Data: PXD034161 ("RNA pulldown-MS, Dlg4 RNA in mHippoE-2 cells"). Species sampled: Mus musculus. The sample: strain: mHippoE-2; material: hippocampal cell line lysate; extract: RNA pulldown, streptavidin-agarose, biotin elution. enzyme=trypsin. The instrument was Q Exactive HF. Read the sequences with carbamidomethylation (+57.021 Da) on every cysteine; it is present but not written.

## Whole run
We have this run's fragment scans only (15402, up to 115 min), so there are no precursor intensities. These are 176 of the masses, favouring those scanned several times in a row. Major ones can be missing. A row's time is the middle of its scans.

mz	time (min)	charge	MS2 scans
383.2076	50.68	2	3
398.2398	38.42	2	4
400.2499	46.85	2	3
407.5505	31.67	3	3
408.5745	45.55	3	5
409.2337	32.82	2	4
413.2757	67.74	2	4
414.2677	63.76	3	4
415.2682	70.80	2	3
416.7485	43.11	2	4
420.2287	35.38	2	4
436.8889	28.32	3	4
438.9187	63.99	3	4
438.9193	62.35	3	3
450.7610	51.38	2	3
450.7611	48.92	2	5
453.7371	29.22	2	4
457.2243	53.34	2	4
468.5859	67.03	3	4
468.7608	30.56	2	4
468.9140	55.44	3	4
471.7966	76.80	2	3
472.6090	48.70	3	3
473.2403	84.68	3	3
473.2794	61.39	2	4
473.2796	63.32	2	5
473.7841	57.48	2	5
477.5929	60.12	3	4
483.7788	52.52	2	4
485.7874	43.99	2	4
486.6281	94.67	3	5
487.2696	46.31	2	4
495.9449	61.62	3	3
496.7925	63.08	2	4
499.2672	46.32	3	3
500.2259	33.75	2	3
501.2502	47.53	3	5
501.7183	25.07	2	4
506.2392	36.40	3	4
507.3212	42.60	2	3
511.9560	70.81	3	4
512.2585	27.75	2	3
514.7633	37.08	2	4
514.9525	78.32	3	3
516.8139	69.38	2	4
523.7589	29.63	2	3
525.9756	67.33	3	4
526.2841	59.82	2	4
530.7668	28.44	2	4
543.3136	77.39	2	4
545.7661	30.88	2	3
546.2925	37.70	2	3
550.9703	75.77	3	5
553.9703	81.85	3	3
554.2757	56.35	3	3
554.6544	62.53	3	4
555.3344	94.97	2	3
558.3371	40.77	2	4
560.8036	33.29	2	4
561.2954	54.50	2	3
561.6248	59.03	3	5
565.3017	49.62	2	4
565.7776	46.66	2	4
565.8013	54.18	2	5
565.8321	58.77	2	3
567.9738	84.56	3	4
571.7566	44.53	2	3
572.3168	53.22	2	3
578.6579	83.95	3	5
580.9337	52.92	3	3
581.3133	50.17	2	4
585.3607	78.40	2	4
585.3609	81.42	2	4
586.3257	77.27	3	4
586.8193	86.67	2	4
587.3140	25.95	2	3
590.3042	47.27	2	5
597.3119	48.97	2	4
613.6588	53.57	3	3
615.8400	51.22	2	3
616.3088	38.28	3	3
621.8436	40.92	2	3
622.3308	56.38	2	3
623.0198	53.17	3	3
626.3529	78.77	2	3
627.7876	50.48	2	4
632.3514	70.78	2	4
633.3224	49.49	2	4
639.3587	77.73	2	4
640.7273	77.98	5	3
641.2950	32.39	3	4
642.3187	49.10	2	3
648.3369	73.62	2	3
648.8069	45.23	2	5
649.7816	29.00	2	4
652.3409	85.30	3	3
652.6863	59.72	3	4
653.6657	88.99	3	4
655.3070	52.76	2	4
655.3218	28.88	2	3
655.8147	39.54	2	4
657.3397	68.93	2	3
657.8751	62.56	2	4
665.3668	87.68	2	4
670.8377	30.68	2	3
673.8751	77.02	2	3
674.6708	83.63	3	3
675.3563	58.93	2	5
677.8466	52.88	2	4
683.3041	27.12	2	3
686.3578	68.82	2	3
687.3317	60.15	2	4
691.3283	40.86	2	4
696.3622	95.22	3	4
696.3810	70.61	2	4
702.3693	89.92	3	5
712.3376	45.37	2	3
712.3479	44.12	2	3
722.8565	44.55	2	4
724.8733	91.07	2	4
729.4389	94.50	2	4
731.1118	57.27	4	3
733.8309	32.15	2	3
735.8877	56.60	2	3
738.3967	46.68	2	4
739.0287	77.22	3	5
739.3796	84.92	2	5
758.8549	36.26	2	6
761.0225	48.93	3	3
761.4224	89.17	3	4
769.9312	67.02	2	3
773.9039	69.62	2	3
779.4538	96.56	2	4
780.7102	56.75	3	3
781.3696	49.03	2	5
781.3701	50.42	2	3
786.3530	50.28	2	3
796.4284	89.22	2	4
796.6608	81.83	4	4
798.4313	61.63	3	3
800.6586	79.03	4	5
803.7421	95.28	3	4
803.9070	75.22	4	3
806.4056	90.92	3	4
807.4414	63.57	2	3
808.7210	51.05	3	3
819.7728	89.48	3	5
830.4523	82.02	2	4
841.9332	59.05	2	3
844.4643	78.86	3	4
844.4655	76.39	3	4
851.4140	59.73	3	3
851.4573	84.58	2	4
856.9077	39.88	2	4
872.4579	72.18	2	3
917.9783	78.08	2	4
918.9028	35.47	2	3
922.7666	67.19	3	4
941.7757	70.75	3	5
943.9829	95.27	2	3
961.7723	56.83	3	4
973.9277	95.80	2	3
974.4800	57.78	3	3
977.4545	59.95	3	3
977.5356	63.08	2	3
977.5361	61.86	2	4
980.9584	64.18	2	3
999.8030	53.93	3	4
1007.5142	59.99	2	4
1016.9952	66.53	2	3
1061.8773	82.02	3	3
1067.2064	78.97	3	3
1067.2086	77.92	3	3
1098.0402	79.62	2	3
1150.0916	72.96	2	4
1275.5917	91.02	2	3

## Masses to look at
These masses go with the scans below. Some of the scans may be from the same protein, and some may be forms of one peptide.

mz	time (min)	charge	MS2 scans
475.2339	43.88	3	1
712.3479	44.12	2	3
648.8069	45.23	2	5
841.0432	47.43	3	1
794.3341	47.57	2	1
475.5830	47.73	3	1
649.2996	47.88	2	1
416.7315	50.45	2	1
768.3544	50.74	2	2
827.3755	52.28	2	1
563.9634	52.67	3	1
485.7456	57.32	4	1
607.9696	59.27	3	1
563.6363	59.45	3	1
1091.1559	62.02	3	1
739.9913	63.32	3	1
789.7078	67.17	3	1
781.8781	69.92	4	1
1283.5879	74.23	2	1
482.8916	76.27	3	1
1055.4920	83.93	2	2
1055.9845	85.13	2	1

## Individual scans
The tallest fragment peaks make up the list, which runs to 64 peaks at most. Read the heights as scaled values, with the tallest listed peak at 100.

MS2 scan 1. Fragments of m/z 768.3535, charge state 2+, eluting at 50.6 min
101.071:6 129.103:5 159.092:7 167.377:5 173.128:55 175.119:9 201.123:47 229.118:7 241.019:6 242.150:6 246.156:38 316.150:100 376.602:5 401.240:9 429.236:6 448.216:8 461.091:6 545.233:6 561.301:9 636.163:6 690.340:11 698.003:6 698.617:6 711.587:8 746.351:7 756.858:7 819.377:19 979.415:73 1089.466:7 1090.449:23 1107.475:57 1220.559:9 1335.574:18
Assignment: SLDIQCEQ[+0.9840]LSDAR
How sure: confident, 99%
From: Ribonuclease inhibitor (Rnh1, Q91VI7)
Fragment ions: 175.12: y1 +R, 246.16: y2 +A, 448.22: y4 +SD, 561.30: y5 +L, 690.34: y6 +Q[+0.9840], 819.38: y7 +E, 979.42: y8 +C, 1107.48: y9 +Q, 1220.56: y10 +I, 1335.57: y11 +D, 201.12: b2 +SL, 316.15: b3 +D, 429.24: b4 +I, 1089.47: y9-H2O, 1090.45: y9-NH3, 545.23: y9-H2O++, 173.13: a2, 401.24: a4, 229.12: int(LD), 242.15: int(IQ), 101.07: imm(Q)

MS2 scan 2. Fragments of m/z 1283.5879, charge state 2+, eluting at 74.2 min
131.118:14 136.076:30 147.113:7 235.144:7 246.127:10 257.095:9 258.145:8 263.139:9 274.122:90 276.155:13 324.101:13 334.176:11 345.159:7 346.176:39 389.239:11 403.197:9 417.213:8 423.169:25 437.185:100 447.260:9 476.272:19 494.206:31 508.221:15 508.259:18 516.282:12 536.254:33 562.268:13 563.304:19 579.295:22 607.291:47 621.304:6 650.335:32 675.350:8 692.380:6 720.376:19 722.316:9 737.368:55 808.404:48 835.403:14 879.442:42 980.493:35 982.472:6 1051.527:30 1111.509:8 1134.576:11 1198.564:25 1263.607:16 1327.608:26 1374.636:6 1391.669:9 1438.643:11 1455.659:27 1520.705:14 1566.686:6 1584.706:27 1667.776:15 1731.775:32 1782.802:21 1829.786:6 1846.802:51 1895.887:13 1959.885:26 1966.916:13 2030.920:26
Assignment: LCYVALDFEQEM[+15.9949]ATAASSSSLEK
How sure: confident, 99%
From: Actin, cytoplasmic 2 (Actg1, P63260) (or a close relative)
Fragment ions: 147.11: y1 +K, 276.16: y2 +E, 389.24: y3 +L, 476.27: y4 +S, 563.30: y5 +S, 650.34: y6 +S, 737.37: y7 +S, 808.40: y8 +A, 879.44: y9 +A, 980.49: y10 +T, 1051.53: y11 +A, 1198.56: y12 +M[+15.9949], 1327.61: y13 +E, 1455.66: y14 +Q, 1584.71: y15 +E, 1731.78: y16 +F, 1846.80: y17 +D, 1959.89: y18 +L, 2030.92: y19 +A, 274.12: b2 +LC, 437.19: b3 +Y, 536.25: b4 +V, 607.29: b5 +A, 720.38: b6 +L, 835.40: b7 +D, 982.47: b8 +F, 1111.51: b9 +E, 258.15: y2-H2O, 1263.61: y13-CH4SO, 1391.67: y14-CH4SO, 1438.64: y14-NH3, 1520.71: y15-CH4SO, 1566.69: y15-H2O, 1667.78: y16-CH4SO, 1782.80: y17-CH4SO, 1895.89: y18-CH4SO, 1966.92: y19-CH4SO, 246.13: a2, 508.26: a4, 579.30: a5, 692.38: a6, 235.14: int(YV-CO), 263.14: int(YV), 324.10: int(CY), 334.18: int(YVA), 423.17: int(CYV), 447.26: int(YVAL), 494.21: int(CYVA), 136.08: imm(Y)

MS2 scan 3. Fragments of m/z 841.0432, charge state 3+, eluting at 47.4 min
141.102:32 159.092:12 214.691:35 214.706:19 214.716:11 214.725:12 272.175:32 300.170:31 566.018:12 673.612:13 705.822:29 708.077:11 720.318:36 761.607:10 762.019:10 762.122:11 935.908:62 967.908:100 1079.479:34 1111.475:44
Assignment: IWSTVPTDEEDEM[+15.9949]EEATNRPR
How sure: possible, 60%
From: Ribosome biogenesis protein WDR12 (Wdr12, Q9JJA4), if the peptide is right
Fragment ions: 272.18: y2 +PR, 967.91: y16++, 1111.48: y19++ +STV, 300.17: b2 +IW, 935.91: y16-CH4SO++, 1079.48: y19-CH4SO++, 159.09: imm(W)

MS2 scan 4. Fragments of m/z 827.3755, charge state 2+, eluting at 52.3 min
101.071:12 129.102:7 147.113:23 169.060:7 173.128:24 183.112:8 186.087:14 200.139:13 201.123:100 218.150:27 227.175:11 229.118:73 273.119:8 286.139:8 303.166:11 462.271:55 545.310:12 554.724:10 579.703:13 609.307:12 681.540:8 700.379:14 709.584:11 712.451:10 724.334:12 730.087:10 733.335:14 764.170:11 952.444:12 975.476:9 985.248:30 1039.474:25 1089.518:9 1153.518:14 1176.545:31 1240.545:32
Assignment: DLGQSNSDLDM[+15.9949]PFAK
How sure: confident, 99%
From: Liprin-beta-1 (Ppfibp1, Q8C8U0)
Fragment ions: 147.11: y1 +K, 218.15: y2 +A, 462.27: y4 +PF, 609.31: y5 +M[+15.9949], 724.33: y6 +D, 952.44: y8 +DL, 1039.47: y9 +S, 1153.52: y10 +N, 1240.55: y11 +S, 229.12: b2 +DL, 286.14: b3 +G, 129.10: y1-H2O, 200.14: y2-H2O, 545.31: y5-CH4SO, 975.48: y9-CH4SO, 1089.52: y10-CH4SO, 1176.55: y11-CH4SO, 201.12: a2, 186.09: int(GQ), 273.12: int(GQS), 101.07: imm(Q)

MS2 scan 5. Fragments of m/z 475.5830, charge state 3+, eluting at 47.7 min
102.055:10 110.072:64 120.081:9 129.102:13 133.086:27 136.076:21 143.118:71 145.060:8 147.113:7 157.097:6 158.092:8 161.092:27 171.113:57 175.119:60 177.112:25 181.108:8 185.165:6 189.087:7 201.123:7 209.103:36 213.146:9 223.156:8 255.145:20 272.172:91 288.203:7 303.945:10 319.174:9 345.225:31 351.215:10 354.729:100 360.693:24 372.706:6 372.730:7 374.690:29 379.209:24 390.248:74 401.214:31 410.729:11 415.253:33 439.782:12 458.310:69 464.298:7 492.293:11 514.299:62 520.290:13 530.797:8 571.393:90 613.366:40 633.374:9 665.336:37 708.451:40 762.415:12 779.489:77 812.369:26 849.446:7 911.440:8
Assignment: GSGVHGGLM[+15.9949]VLEPR
How sure: confident, 99%
From: Liprin-beta-1 (Ppfibp1, Q8C8U0)
Fragment ions: 175.12: y1 +R, 272.17: y2 +P, 401.21: y3 +E, 514.30: y4 +L, 613.37: y5 +V, 145.06: b2 +GS, 665.34: b8, 812.37: b9 +M[+15.9949], 911.44: b10 +V, 158.09: y1-NH3, 255.15: y2-NH3, 102.06: imm(E), 110.07: imm(H)

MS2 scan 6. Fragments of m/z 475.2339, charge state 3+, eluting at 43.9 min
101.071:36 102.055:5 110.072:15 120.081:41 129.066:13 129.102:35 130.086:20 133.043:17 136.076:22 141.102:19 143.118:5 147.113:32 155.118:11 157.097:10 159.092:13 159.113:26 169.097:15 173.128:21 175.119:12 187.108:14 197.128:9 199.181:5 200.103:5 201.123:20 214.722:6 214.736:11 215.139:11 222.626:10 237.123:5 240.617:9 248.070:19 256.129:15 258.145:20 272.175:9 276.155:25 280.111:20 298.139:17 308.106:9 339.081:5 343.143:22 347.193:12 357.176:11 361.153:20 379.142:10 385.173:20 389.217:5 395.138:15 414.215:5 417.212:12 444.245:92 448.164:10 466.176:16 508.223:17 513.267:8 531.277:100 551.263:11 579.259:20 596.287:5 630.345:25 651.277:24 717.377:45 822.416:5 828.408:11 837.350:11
Assignment: LSCFAQSVSPAEK
How sure: confident, 99%
From: Fascin (Fscn1, Q61553)
Fragment ions: 147.11: y1 +K, 276.16: y2 +E, 347.19: y3 +A, 444.25: y4 +P, 222.63: y4++, 531.28: y5 +S, 630.35: y6 +V, 717.38: y7 +S, 201.12: b2 +LS, 361.15: b3 +C, 508.22: b4 +F, 579.26: b5 +A, 129.10: y1-H2O, 130.09: y1-NH3, 258.15: y2-H2O, 513.27: y5-H2O, 828.41: y8-NH3, 414.22: y8-H2O++, 343.14: b3-H2O, 173.13: a2, 551.26: a5, 141.10: int(PA-CO), 159.11: int(SV-CO), 169.10: int(PA), 187.11: int(SV), 200.10: int(AQ), 248.07: int(SC), 256.13: int(SPA), 280.11: int(CF-CO), 298.14: int(PAE), 308.11: int(CF), 379.14: int(CFA), 385.17: int(SPAE), 395.14: int(SCF), 466.18: int(SCFA), 101.07: imm(Q), 102.06: imm(E), 120.08: imm(F), 133.04: imm(C(cam))

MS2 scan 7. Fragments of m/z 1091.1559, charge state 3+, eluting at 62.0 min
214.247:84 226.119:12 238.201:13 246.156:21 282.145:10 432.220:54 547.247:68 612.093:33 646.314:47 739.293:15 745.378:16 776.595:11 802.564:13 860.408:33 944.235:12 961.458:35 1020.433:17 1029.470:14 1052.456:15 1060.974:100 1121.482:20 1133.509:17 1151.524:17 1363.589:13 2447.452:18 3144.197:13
Assignment: YALDEM[+15.9949]PTTLPQGTINM[+15.9949]NQCTDVVDGEAR
How sure: probable, 90%
From: Myosin phosphatase Rho-interacting protein (Mprip, P97434)
Fragment ions: 246.16: y2 +AR, 432.22: y4 +GE, 547.25: y5 +D, 646.31: y6 +V, 745.38: y7 +V, 860.41: y8 +D, 961.46: y9 +T, 1121.48: y10 +C, 1363.59: y12 +NQ, 1060.97: y19++, 739.29: b6, 1151.52: b10, 1052.46: y19-NH3++, 1020.43: b9-H2O, 1133.51: b10-H2O, 226.12: int(PQ)

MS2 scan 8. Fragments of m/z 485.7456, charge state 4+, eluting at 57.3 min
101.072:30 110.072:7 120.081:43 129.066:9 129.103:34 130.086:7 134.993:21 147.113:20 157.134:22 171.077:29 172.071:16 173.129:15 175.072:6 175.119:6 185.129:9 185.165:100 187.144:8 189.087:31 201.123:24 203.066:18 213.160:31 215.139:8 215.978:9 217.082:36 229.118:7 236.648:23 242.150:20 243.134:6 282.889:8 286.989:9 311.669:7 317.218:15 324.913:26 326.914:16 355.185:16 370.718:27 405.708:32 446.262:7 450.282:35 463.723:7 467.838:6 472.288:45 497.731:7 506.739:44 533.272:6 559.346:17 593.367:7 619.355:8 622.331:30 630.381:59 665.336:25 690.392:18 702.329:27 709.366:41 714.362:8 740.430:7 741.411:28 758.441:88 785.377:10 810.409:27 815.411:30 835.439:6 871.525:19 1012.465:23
Assignment: TDLEKDIISDTSGDFRK
How sure: confident, 99%
From: Annexin A2 (Anxa2, P07356)
Fragment ions: 147.11: y1 +K, 450.28: y3 +FR, 622.33: y5 +GD, 311.67: y5++, 709.37: y6 +S, 355.19: y6++, 810.41: y7 +T, 405.71: y7++, 1012.47: y9 +SD, 506.74: y9++, 217.08: b2 +TD, 702.33: b6, 815.41: b7 +I, 129.10: y1-H2O, 130.09: y1-NH3, 497.73: y9-H2O++, 189.09: a2, 120.08: imm(F)
Another precursor seems to contribute: VLQALEGLK (2+, m/z 485.80): 213.16: b2, 317.22: y3, 446.26: y4, 559.35: y5, 630.38: y6, 758.44: y7, 871.53: y8

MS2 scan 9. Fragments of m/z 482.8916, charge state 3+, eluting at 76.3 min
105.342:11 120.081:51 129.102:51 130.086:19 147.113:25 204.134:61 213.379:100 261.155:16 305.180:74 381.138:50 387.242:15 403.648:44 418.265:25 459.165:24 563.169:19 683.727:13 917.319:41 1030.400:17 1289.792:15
Assignment: unassigned

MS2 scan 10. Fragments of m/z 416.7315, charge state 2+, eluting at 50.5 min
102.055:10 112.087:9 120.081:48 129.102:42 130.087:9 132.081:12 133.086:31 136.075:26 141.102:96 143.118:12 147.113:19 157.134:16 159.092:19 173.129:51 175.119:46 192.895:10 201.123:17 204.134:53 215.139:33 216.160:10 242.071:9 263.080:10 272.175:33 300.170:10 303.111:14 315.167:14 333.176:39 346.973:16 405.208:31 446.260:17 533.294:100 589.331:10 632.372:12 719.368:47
Assignment: IWSLEGK
How sure: confident, 99%
From: Ribosome biogenesis protein WDR12 (Wdr12, Q9JJA4)
Fragment ions: 147.11: y1 +K, 204.13: y2 +G, 333.18: y3 +E, 446.26: y4 +L, 533.29: y5 +S, 719.37: y6 +W, 300.17: b2 +IW, 129.10: y1-H2O, 130.09: y1-NH3, 315.17: y3-H2O, 272.18: a2, 102.06: imm(E), 159.09: imm(W)

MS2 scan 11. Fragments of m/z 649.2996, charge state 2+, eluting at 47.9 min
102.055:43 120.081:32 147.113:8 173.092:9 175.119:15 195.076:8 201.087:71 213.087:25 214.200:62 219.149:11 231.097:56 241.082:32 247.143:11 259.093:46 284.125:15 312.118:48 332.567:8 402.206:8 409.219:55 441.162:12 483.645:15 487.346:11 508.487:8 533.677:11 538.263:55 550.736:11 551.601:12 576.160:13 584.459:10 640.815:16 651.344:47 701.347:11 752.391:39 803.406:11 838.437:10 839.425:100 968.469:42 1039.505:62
Assignment: EEAESTLQ[+0.9840]SFR
How sure: confident, 99%
From: Vimentin (Vim, P20152)
Fragment ions: 175.12: y1 +R, 409.22: y3 +SF, 538.26: y4 +Q[+0.9840], 651.34: y5 +L, 752.39: y6 +T, 839.43: y7 +S, 968.47: y8 +E, 1039.51: y9 +A, 259.09: b2 +EE, 241.08: b2-H2O, 312.12: b3-H2O, 441.16: b4-H2O, 102.06: a1, 231.10: a2, 173.09: int(EA-CO), 201.09: int(EA), 120.08: imm(F)

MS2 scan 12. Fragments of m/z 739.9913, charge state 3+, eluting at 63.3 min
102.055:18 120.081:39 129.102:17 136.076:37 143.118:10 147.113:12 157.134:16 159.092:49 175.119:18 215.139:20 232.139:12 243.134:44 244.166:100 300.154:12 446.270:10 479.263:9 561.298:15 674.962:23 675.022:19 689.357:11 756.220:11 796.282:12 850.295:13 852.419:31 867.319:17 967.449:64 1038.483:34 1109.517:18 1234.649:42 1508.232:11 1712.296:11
Assignment: EM[+15.9949]EENFALEAANYEDTIGR
How sure: confident, 99%
From: Vimentin (Vim, P20152) (or a close relative)
Fragment ions: 175.12: y1 +R, 232.14: y2 +G, 446.27: y4 +TI, 561.30: y5 +D, 967.45: y8 +NYE, 1038.48: y9 +A, 1109.52: y10 +A, 796.28: b6, 867.32: b7 +A, 850.30: b7-NH3, 102.06: a1, 215.14: int(TI), 243.13: int(LE), 120.08: imm(F), 136.08: imm(Y)

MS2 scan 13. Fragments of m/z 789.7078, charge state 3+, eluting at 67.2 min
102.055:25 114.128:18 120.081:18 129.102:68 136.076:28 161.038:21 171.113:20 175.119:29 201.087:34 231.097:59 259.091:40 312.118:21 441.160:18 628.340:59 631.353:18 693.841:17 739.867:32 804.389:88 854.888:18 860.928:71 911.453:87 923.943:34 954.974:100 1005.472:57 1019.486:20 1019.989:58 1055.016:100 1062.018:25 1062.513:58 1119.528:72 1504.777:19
Assignment: EEAESTLQ[+0.9840]SFRQDVDNASLAR
How sure: probable, 95%
From: Vimentin (Vim, P20152)
Fragment ions: 175.12: y1 +R, 631.35: y6, 739.87: y13++, 804.39: y14++ +Q[+0.9840], 860.93: y15++ +L, 911.45: y16++ +T, 954.97: y17++ +S, 1019.49: y18++ +E, 1055.02: y19++ +A, 1119.53: y20++ +E, 259.09: b2 +EE, 312.12: b3-H2O, 441.16: b4-H2O, 102.06: a1, 231.10: a2, 201.09: int(EA), 120.08: imm(F)

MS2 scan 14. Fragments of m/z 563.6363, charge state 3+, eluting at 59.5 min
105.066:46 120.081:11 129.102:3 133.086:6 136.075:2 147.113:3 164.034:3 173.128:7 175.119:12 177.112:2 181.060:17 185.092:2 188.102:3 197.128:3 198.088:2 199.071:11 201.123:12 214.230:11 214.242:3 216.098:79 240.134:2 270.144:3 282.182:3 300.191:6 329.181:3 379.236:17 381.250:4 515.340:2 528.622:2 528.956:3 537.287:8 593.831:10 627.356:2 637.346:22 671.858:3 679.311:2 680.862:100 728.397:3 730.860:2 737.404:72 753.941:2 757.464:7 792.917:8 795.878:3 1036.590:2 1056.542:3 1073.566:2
Assignment: SQISSINSDIEALRR
How sure: confident, 99%
From: Myosin phosphatase Rho-interacting protein (Mprip, P97434)
Fragment ions: 175.12: y1 +R, 515.34: y4 +ALR, 757.46: y6 +IE, 379.24: y6++, 1073.57: y9 +NSD, 537.29: y9++, 593.83: y10++ +I, 637.35: y11++ +S, 680.86: y12++ +S, 737.40: y13++ +I, 216.10: b2 +SQ, 329.18: b3 +I, 627.36: y5-NH3, 1056.54: y9-NH3, 671.86: y12-H2O++, 728.40: y13-H2O++, 792.92: y14-NH3++, 198.09: b2-H2O, 199.07: b2-NH3, 188.10: a2, 173.13: int(IS-CO), 201.12: int(IS)

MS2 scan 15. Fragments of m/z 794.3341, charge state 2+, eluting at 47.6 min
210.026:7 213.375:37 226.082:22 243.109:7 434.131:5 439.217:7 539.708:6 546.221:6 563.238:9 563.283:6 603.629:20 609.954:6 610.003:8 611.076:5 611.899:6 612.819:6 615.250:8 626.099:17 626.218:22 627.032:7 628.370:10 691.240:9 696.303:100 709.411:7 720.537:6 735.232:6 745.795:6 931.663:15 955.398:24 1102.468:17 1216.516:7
Assignment: ENQNFCVPCYEK
How sure: probable, 90%
From: Four and a half LIM domains protein 2 (Fhl2, O70433)
Fragment ions: 439.22: y3 +YEK, 696.30: y5 +PC, 955.40: y7 +CV, 1102.47: y8 +F, 1216.52: y9 +N, 226.08: b2-H2O, 615.25: b5-H2O, 243.11: int(NQ)

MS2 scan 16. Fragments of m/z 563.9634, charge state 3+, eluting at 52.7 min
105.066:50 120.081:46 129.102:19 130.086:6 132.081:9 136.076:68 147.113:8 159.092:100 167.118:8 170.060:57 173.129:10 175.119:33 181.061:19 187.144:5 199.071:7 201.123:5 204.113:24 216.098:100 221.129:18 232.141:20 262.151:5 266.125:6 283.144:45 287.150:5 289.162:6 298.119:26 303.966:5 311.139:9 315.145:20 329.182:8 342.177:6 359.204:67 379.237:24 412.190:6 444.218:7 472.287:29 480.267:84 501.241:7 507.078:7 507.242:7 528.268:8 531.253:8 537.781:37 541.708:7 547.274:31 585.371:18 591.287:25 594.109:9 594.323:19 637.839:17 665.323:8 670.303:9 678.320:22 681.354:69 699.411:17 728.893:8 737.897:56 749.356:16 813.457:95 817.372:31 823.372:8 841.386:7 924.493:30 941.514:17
Compared with scan 14, the neutral mass is about 0.98 Da heavier. The peaks in common include scan 14's b2, b3, y1 and y6++. Shifted by that mass, divided by the ion's charge: that scan's y9++ to 537.78, y10++ to 594.32, y11++ to 637.84, y12++ to 681.35, y13++ to 737.90.
Assignment: SQISSIN[+0.9840]SDIEALRR
How sure: confident, 99%
From: Myosin phosphatase Rho-interacting protein (Mprip, P97434)
Fragment ions: 175.12: y1 +R, 379.24: y6++, 480.27: y8++ +SD, 537.78: y9++ +N[+0.9840], 594.32: y10++ +I, 637.84: y11++ +S, 681.35: y12++ +S, 737.90: y13++ +I, 216.10: b2 +SQ, 329.18: b3 +I, 941.51: y8-H2O, 728.89: y13-H2O++, 199.07: b2-NH3

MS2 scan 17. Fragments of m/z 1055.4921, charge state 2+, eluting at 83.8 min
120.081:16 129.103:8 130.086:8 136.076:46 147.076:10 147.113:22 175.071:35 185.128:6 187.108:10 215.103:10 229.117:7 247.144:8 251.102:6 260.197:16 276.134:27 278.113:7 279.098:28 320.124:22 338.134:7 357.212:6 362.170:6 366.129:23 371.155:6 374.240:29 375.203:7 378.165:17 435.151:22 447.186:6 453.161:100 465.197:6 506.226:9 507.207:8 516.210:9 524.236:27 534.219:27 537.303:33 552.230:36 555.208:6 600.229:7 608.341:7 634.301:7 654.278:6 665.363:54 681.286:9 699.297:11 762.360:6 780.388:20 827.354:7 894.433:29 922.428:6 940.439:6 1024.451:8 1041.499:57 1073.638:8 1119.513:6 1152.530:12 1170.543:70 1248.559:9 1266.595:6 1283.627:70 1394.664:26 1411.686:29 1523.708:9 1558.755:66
Assignment: SSYDVFQLEFNDGAYNIK
How sure: confident, 99%
From: Fascin (Fscn1, Q61553)
Fragment ions: 147.11: y1 +K, 260.20: y2 +I, 374.24: y3 +N, 537.30: y4 +Y, 608.34: y5 +A, 665.36: y6 +G, 780.39: y7 +D, 894.43: y8 +N, 1041.50: y9 +F, 1170.54: y10 +E, 1283.63: y11 +L, 1411.69: y12 +Q, 1558.76: y13 +F, 175.07: b2 +SS, 338.13: b3 +Y, 453.16: b4 +D, 552.23: b5 +V, 699.30: b6 +F, 827.35: b7 +Q, 940.44: b8 +L, 129.10: y1-H2O, 130.09: y1-NH3, 357.21: y3-NH3, 1152.53: y10-H2O, 1266.60: y11-NH3, 1394.66: y12-NH3, 320.12: b3-H2O, 435.15: b4-H2O, 534.22: b5-H2O, 681.29: b6-H2O, 922.43: b8-H2O, 147.08: a2, 524.24: a5, 187.11: int(DV-CO), 215.10: int(DV), 247.14: int(VF), 251.10: int(SY), 276.13: int(FQ), 278.11: int(YN), 279.10: int(YD), 362.17: int(DVF), 366.13: int(SYD), 375.20: int(VFQ), 378.17: int(YDV), 465.20: int(SYDV), 120.08: imm(F), 136.08: imm(Y)
Another precursor seems to contribute: ALEQQVEEM[+15.9949]KTQLEELEDELQATEDAK (3+, m/z 1055.17): 185.13: b2, 634.30: y6, 762.36: y7, 1119.51: y10, 1248.56: y11

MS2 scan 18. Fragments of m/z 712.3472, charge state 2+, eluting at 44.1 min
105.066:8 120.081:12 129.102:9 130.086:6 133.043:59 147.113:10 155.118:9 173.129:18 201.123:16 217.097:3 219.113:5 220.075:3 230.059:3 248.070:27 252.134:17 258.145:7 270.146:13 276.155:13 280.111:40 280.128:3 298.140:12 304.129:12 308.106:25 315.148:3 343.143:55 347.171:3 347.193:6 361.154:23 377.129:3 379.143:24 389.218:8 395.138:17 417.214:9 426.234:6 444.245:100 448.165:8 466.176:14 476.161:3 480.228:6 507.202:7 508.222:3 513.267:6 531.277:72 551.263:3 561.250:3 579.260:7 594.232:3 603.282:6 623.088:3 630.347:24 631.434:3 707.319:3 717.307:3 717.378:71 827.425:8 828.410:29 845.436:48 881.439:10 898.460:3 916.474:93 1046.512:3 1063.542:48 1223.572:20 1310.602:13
Same neutral mass as scan 6, in a different charge state and at about the same time. The peaks in common include scan 6's b5, y1, y2, y3, y4, y5, y6 and y7.
Assignment: LSCFAQSVSPAEK
How sure: confident, 99%
From: Fascin (Fscn1, Q61553)
Fragment ions: 147.11: y1 +K, 276.16: y2 +E, 347.19: y3 +A, 444.25: y4 +P, 531.28: y5 +S, 630.35: y6 +V, 717.38: y7 +S, 845.44: y8 +Q, 916.47: y9 +A, 1063.54: y10 +F, 1223.57: y11 +C, 1310.60: y12 +S, 201.12: b2 +LS, 361.15: b3 +C, 508.22: b4 +F, 579.26: b5 +A, 707.32: b6 +Q, 129.10: y1-H2O, 130.09: y1-NH3, 258.15: y2-H2O, 426.23: y4-H2O, 513.27: y5-H2O, 827.43: y8-H2O, 828.41: y8-NH3, 898.46: y9-H2O, 1046.51: y10-NH3, 603.28: y11-H2O++, 343.14: b3-H2O, 561.25: b5-H2O, 173.13: a2, 480.23: a4, 551.26: a5, 219.11: int(FA), 220.08: int(SC-CO), 230.06: int(SC-H2O), 248.07: int(SC), 280.11: int(CF-CO), 280.13: int(PAE-H2O), 298.14: int(PAE), 308.11: int(CF), 347.17: int(FAQ), 377.13: int(SCF-H2O), 379.14: int(CFA), 395.14: int(SCF), 466.18: int(SCFA), 507.20: int(CFAQ), 120.08: imm(F), 133.04: imm(C(cam))

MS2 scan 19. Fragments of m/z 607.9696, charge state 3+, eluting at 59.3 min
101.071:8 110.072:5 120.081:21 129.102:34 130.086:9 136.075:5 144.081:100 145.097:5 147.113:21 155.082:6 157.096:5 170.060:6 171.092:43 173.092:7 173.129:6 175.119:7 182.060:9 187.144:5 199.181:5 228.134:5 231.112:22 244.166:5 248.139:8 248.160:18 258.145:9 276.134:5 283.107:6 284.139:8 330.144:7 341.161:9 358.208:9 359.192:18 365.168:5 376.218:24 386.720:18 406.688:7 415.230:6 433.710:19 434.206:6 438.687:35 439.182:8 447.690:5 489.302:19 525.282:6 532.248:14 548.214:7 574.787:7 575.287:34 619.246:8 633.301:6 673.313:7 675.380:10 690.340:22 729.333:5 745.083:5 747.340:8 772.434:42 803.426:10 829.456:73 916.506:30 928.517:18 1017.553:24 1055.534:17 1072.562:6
Assignment: QFASQANM[+15.9949]VGPWIQTK
How sure: confident, 99%
From: Alpha-actinin-4 (Actn4, P57780)
Fragment ions: 147.11: y1 +K, 248.16: y2 +T, 376.22: y3 +Q, 489.30: y4 +I, 675.38: y5 +W, 772.43: y6 +P, 386.72: y6++, 829.46: y7 +G, 415.23: y7++, 928.52: y8 +V, 276.13: b2 +QF, 434.21: b4 +AS, 633.30: b6 +QA, 747.34: b7 +N, 129.10: y1-H2O, 130.09: y1-NH3, 358.21: y3-H2O, 359.19: y3-NH3, 330.14: b3-NH3, 729.33: b7-H2O, 101.07: a1, 248.14: a2, 341.16: int(GPW), 525.28: int(PWIQ), 120.08: imm(F)

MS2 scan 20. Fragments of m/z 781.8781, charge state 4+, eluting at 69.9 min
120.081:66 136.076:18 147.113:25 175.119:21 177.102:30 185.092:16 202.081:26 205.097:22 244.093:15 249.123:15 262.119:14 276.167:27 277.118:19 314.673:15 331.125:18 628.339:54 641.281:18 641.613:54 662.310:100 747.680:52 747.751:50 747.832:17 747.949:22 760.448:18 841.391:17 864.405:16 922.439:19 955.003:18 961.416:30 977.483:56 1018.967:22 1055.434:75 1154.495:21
Assignment: FEALDIEKAEHM[+15.9949]ETNM[+15.9949]LILTTPSSDTR
How sure: probable, 90%
From: Myosin phosphatase Rho-interacting protein (Mprip, P97434)
Fragment ions: 175.12: y1 +R, 276.17: y2 +T, 662.31: y6, 864.41: y8 +TT, 977.48: y9 +L, 277.12: b2 +FE, 961.42: b16++, 641.28: b16+++, 249.12: a2, 120.08: imm(F)

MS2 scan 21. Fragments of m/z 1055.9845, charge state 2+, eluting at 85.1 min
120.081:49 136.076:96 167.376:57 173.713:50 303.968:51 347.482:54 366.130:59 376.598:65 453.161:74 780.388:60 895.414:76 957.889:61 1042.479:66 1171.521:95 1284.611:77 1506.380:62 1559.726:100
Relative to scan 17, this peptide measures about 0.98 Da heavier. Shared peaks include that scan's b4 and y7. Shifted by that mass: that scan's y8 to 895.41, y9 to 1042.48, y10 to 1171.52, y11 to 1284.61, y13 to 1559.73.
Assignment: SSYDVFQLEFN[+0.9840]DGAYNIK
How sure: probable, 90%
From: Fascin (Fscn1, Q61553)
Fragment ions: 780.39: y7, 895.41: y8 +N[+0.9840], 1042.48: y9 +F, 1171.52: y10 +E, 1284.61: y11 +L, 1559.73: y13 +FQ, 453.16: b4, 366.13: int(SYD), 120.08: imm(F), 136.08: imm(Y)

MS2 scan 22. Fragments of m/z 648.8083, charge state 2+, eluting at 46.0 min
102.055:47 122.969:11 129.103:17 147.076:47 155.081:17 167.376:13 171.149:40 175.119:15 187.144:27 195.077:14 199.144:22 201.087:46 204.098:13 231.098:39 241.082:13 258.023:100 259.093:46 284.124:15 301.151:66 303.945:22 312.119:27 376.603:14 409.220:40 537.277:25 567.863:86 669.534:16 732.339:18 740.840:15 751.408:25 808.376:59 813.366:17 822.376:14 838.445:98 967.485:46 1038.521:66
Relative to scan 11, this peptide measures about 0.98 Da lighter. The peaks in common include scan 11's b2, y1 and y3. Moved by the same mass: scan 11's y4 to 537.28, y6 to 751.41, y7 to 838.45, y8 to 967.49, y9 to 1038.52.
Assignment: EEAESTLQSFR
How sure: confident, 99%
From: Vimentin (Vim, P20152)
Fragment ions: 175.12: y1 +R, 409.22: y3 +SF, 537.28: y4 +Q, 751.41: y6 +TL, 838.45: y7 +S, 967.49: y8 +E, 1038.52: y9 +A, 259.09: b2 +EE, 241.08: b2-H2O, 312.12: b3-H2O, 102.06: a1, 231.10: a2, 201.09: int(EA)

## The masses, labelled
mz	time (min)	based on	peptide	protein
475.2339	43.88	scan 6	LSCFAQSVSPAEK	Fscn1
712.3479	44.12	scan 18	LSCFAQSVSPAEK	Fscn1
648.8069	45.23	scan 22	EEAESTLQSFR	Vim
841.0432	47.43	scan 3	IWSTVPTDEEDEM[+15.9949]EEATNRPR (uncertain)	Wdr12, if the peptide is right
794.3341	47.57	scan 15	ENQNFCVPCYEK	Fhl2
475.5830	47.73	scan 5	GSGVHGGLM[+15.9949]VLEPR	Ppfibp1
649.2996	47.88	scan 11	EEAESTLQ[+0.9840]SFR	Vim
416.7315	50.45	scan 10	IWSLEGK	Wdr12
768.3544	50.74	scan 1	SLDIQCEQ[+0.9840]LSDAR	Rnh1
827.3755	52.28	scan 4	DLGQSNSDLDM[+15.9949]PFAK	Ppfibp1
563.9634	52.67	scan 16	SQISSIN[+0.9840]SDIEALRR	Mprip
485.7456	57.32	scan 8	TDLEKDIISDTSGDFRK	Anxa2
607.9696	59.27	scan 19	QFASQANM[+15.9949]VGPWIQTK	Actn4
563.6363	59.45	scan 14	SQISSINSDIEALRR	Mprip
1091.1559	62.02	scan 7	YALDEM[+15.9949]PTTLPQGTINM[+15.9949]NQCTDVVDGEAR	Mprip
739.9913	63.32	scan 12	EM[+15.9949]EENFALEAANYEDTIGR	Vim (or a close relative)
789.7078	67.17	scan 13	EEAESTLQ[+0.9840]SFRQDVDNASLAR	Vim
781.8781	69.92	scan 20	FEALDIEKAEHM[+15.9949]ETNM[+15.9949]LILTTPSSDTR	Mprip
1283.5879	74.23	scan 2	LCYVALDFEQEM[+15.9949]ATAASSSSLEK	Actg1 (or a close relative)
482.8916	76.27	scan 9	no label	-
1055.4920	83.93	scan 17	SSYDVFQLEFNDGAYNIK	Fscn1
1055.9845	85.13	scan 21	SSYDVFQLEFN[+0.9840]DGAYNIK	Fscn1

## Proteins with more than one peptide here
- Scans 4 and 5: 2 peptides of Liprin-beta-1 (Ppfibp1, Q8C8U0). These scans cover residues 591-605 and 789-802 of its 969 residues.
- Scans 6, 17, 18 and 21: 2 peptides of Fascin (Fscn1, Q61553). These scans cover residues 119-131 and 409-426 of its 493 residues.
- Scans 7, 14, 16 and 20: 3 peptides of Myosin phosphatase Rho-interacting protein (Mprip, P97434). These scans cover residues 84-112, 307-333 and 792-806 of its 1024 residues.
- Scans 11, 12, 13 and 22: 3 peptides of Vimentin (Vim, P20152). These scans cover residues 197-217 and 346-364 of its 466 residues. 1 of the peptides could also come from a close relative.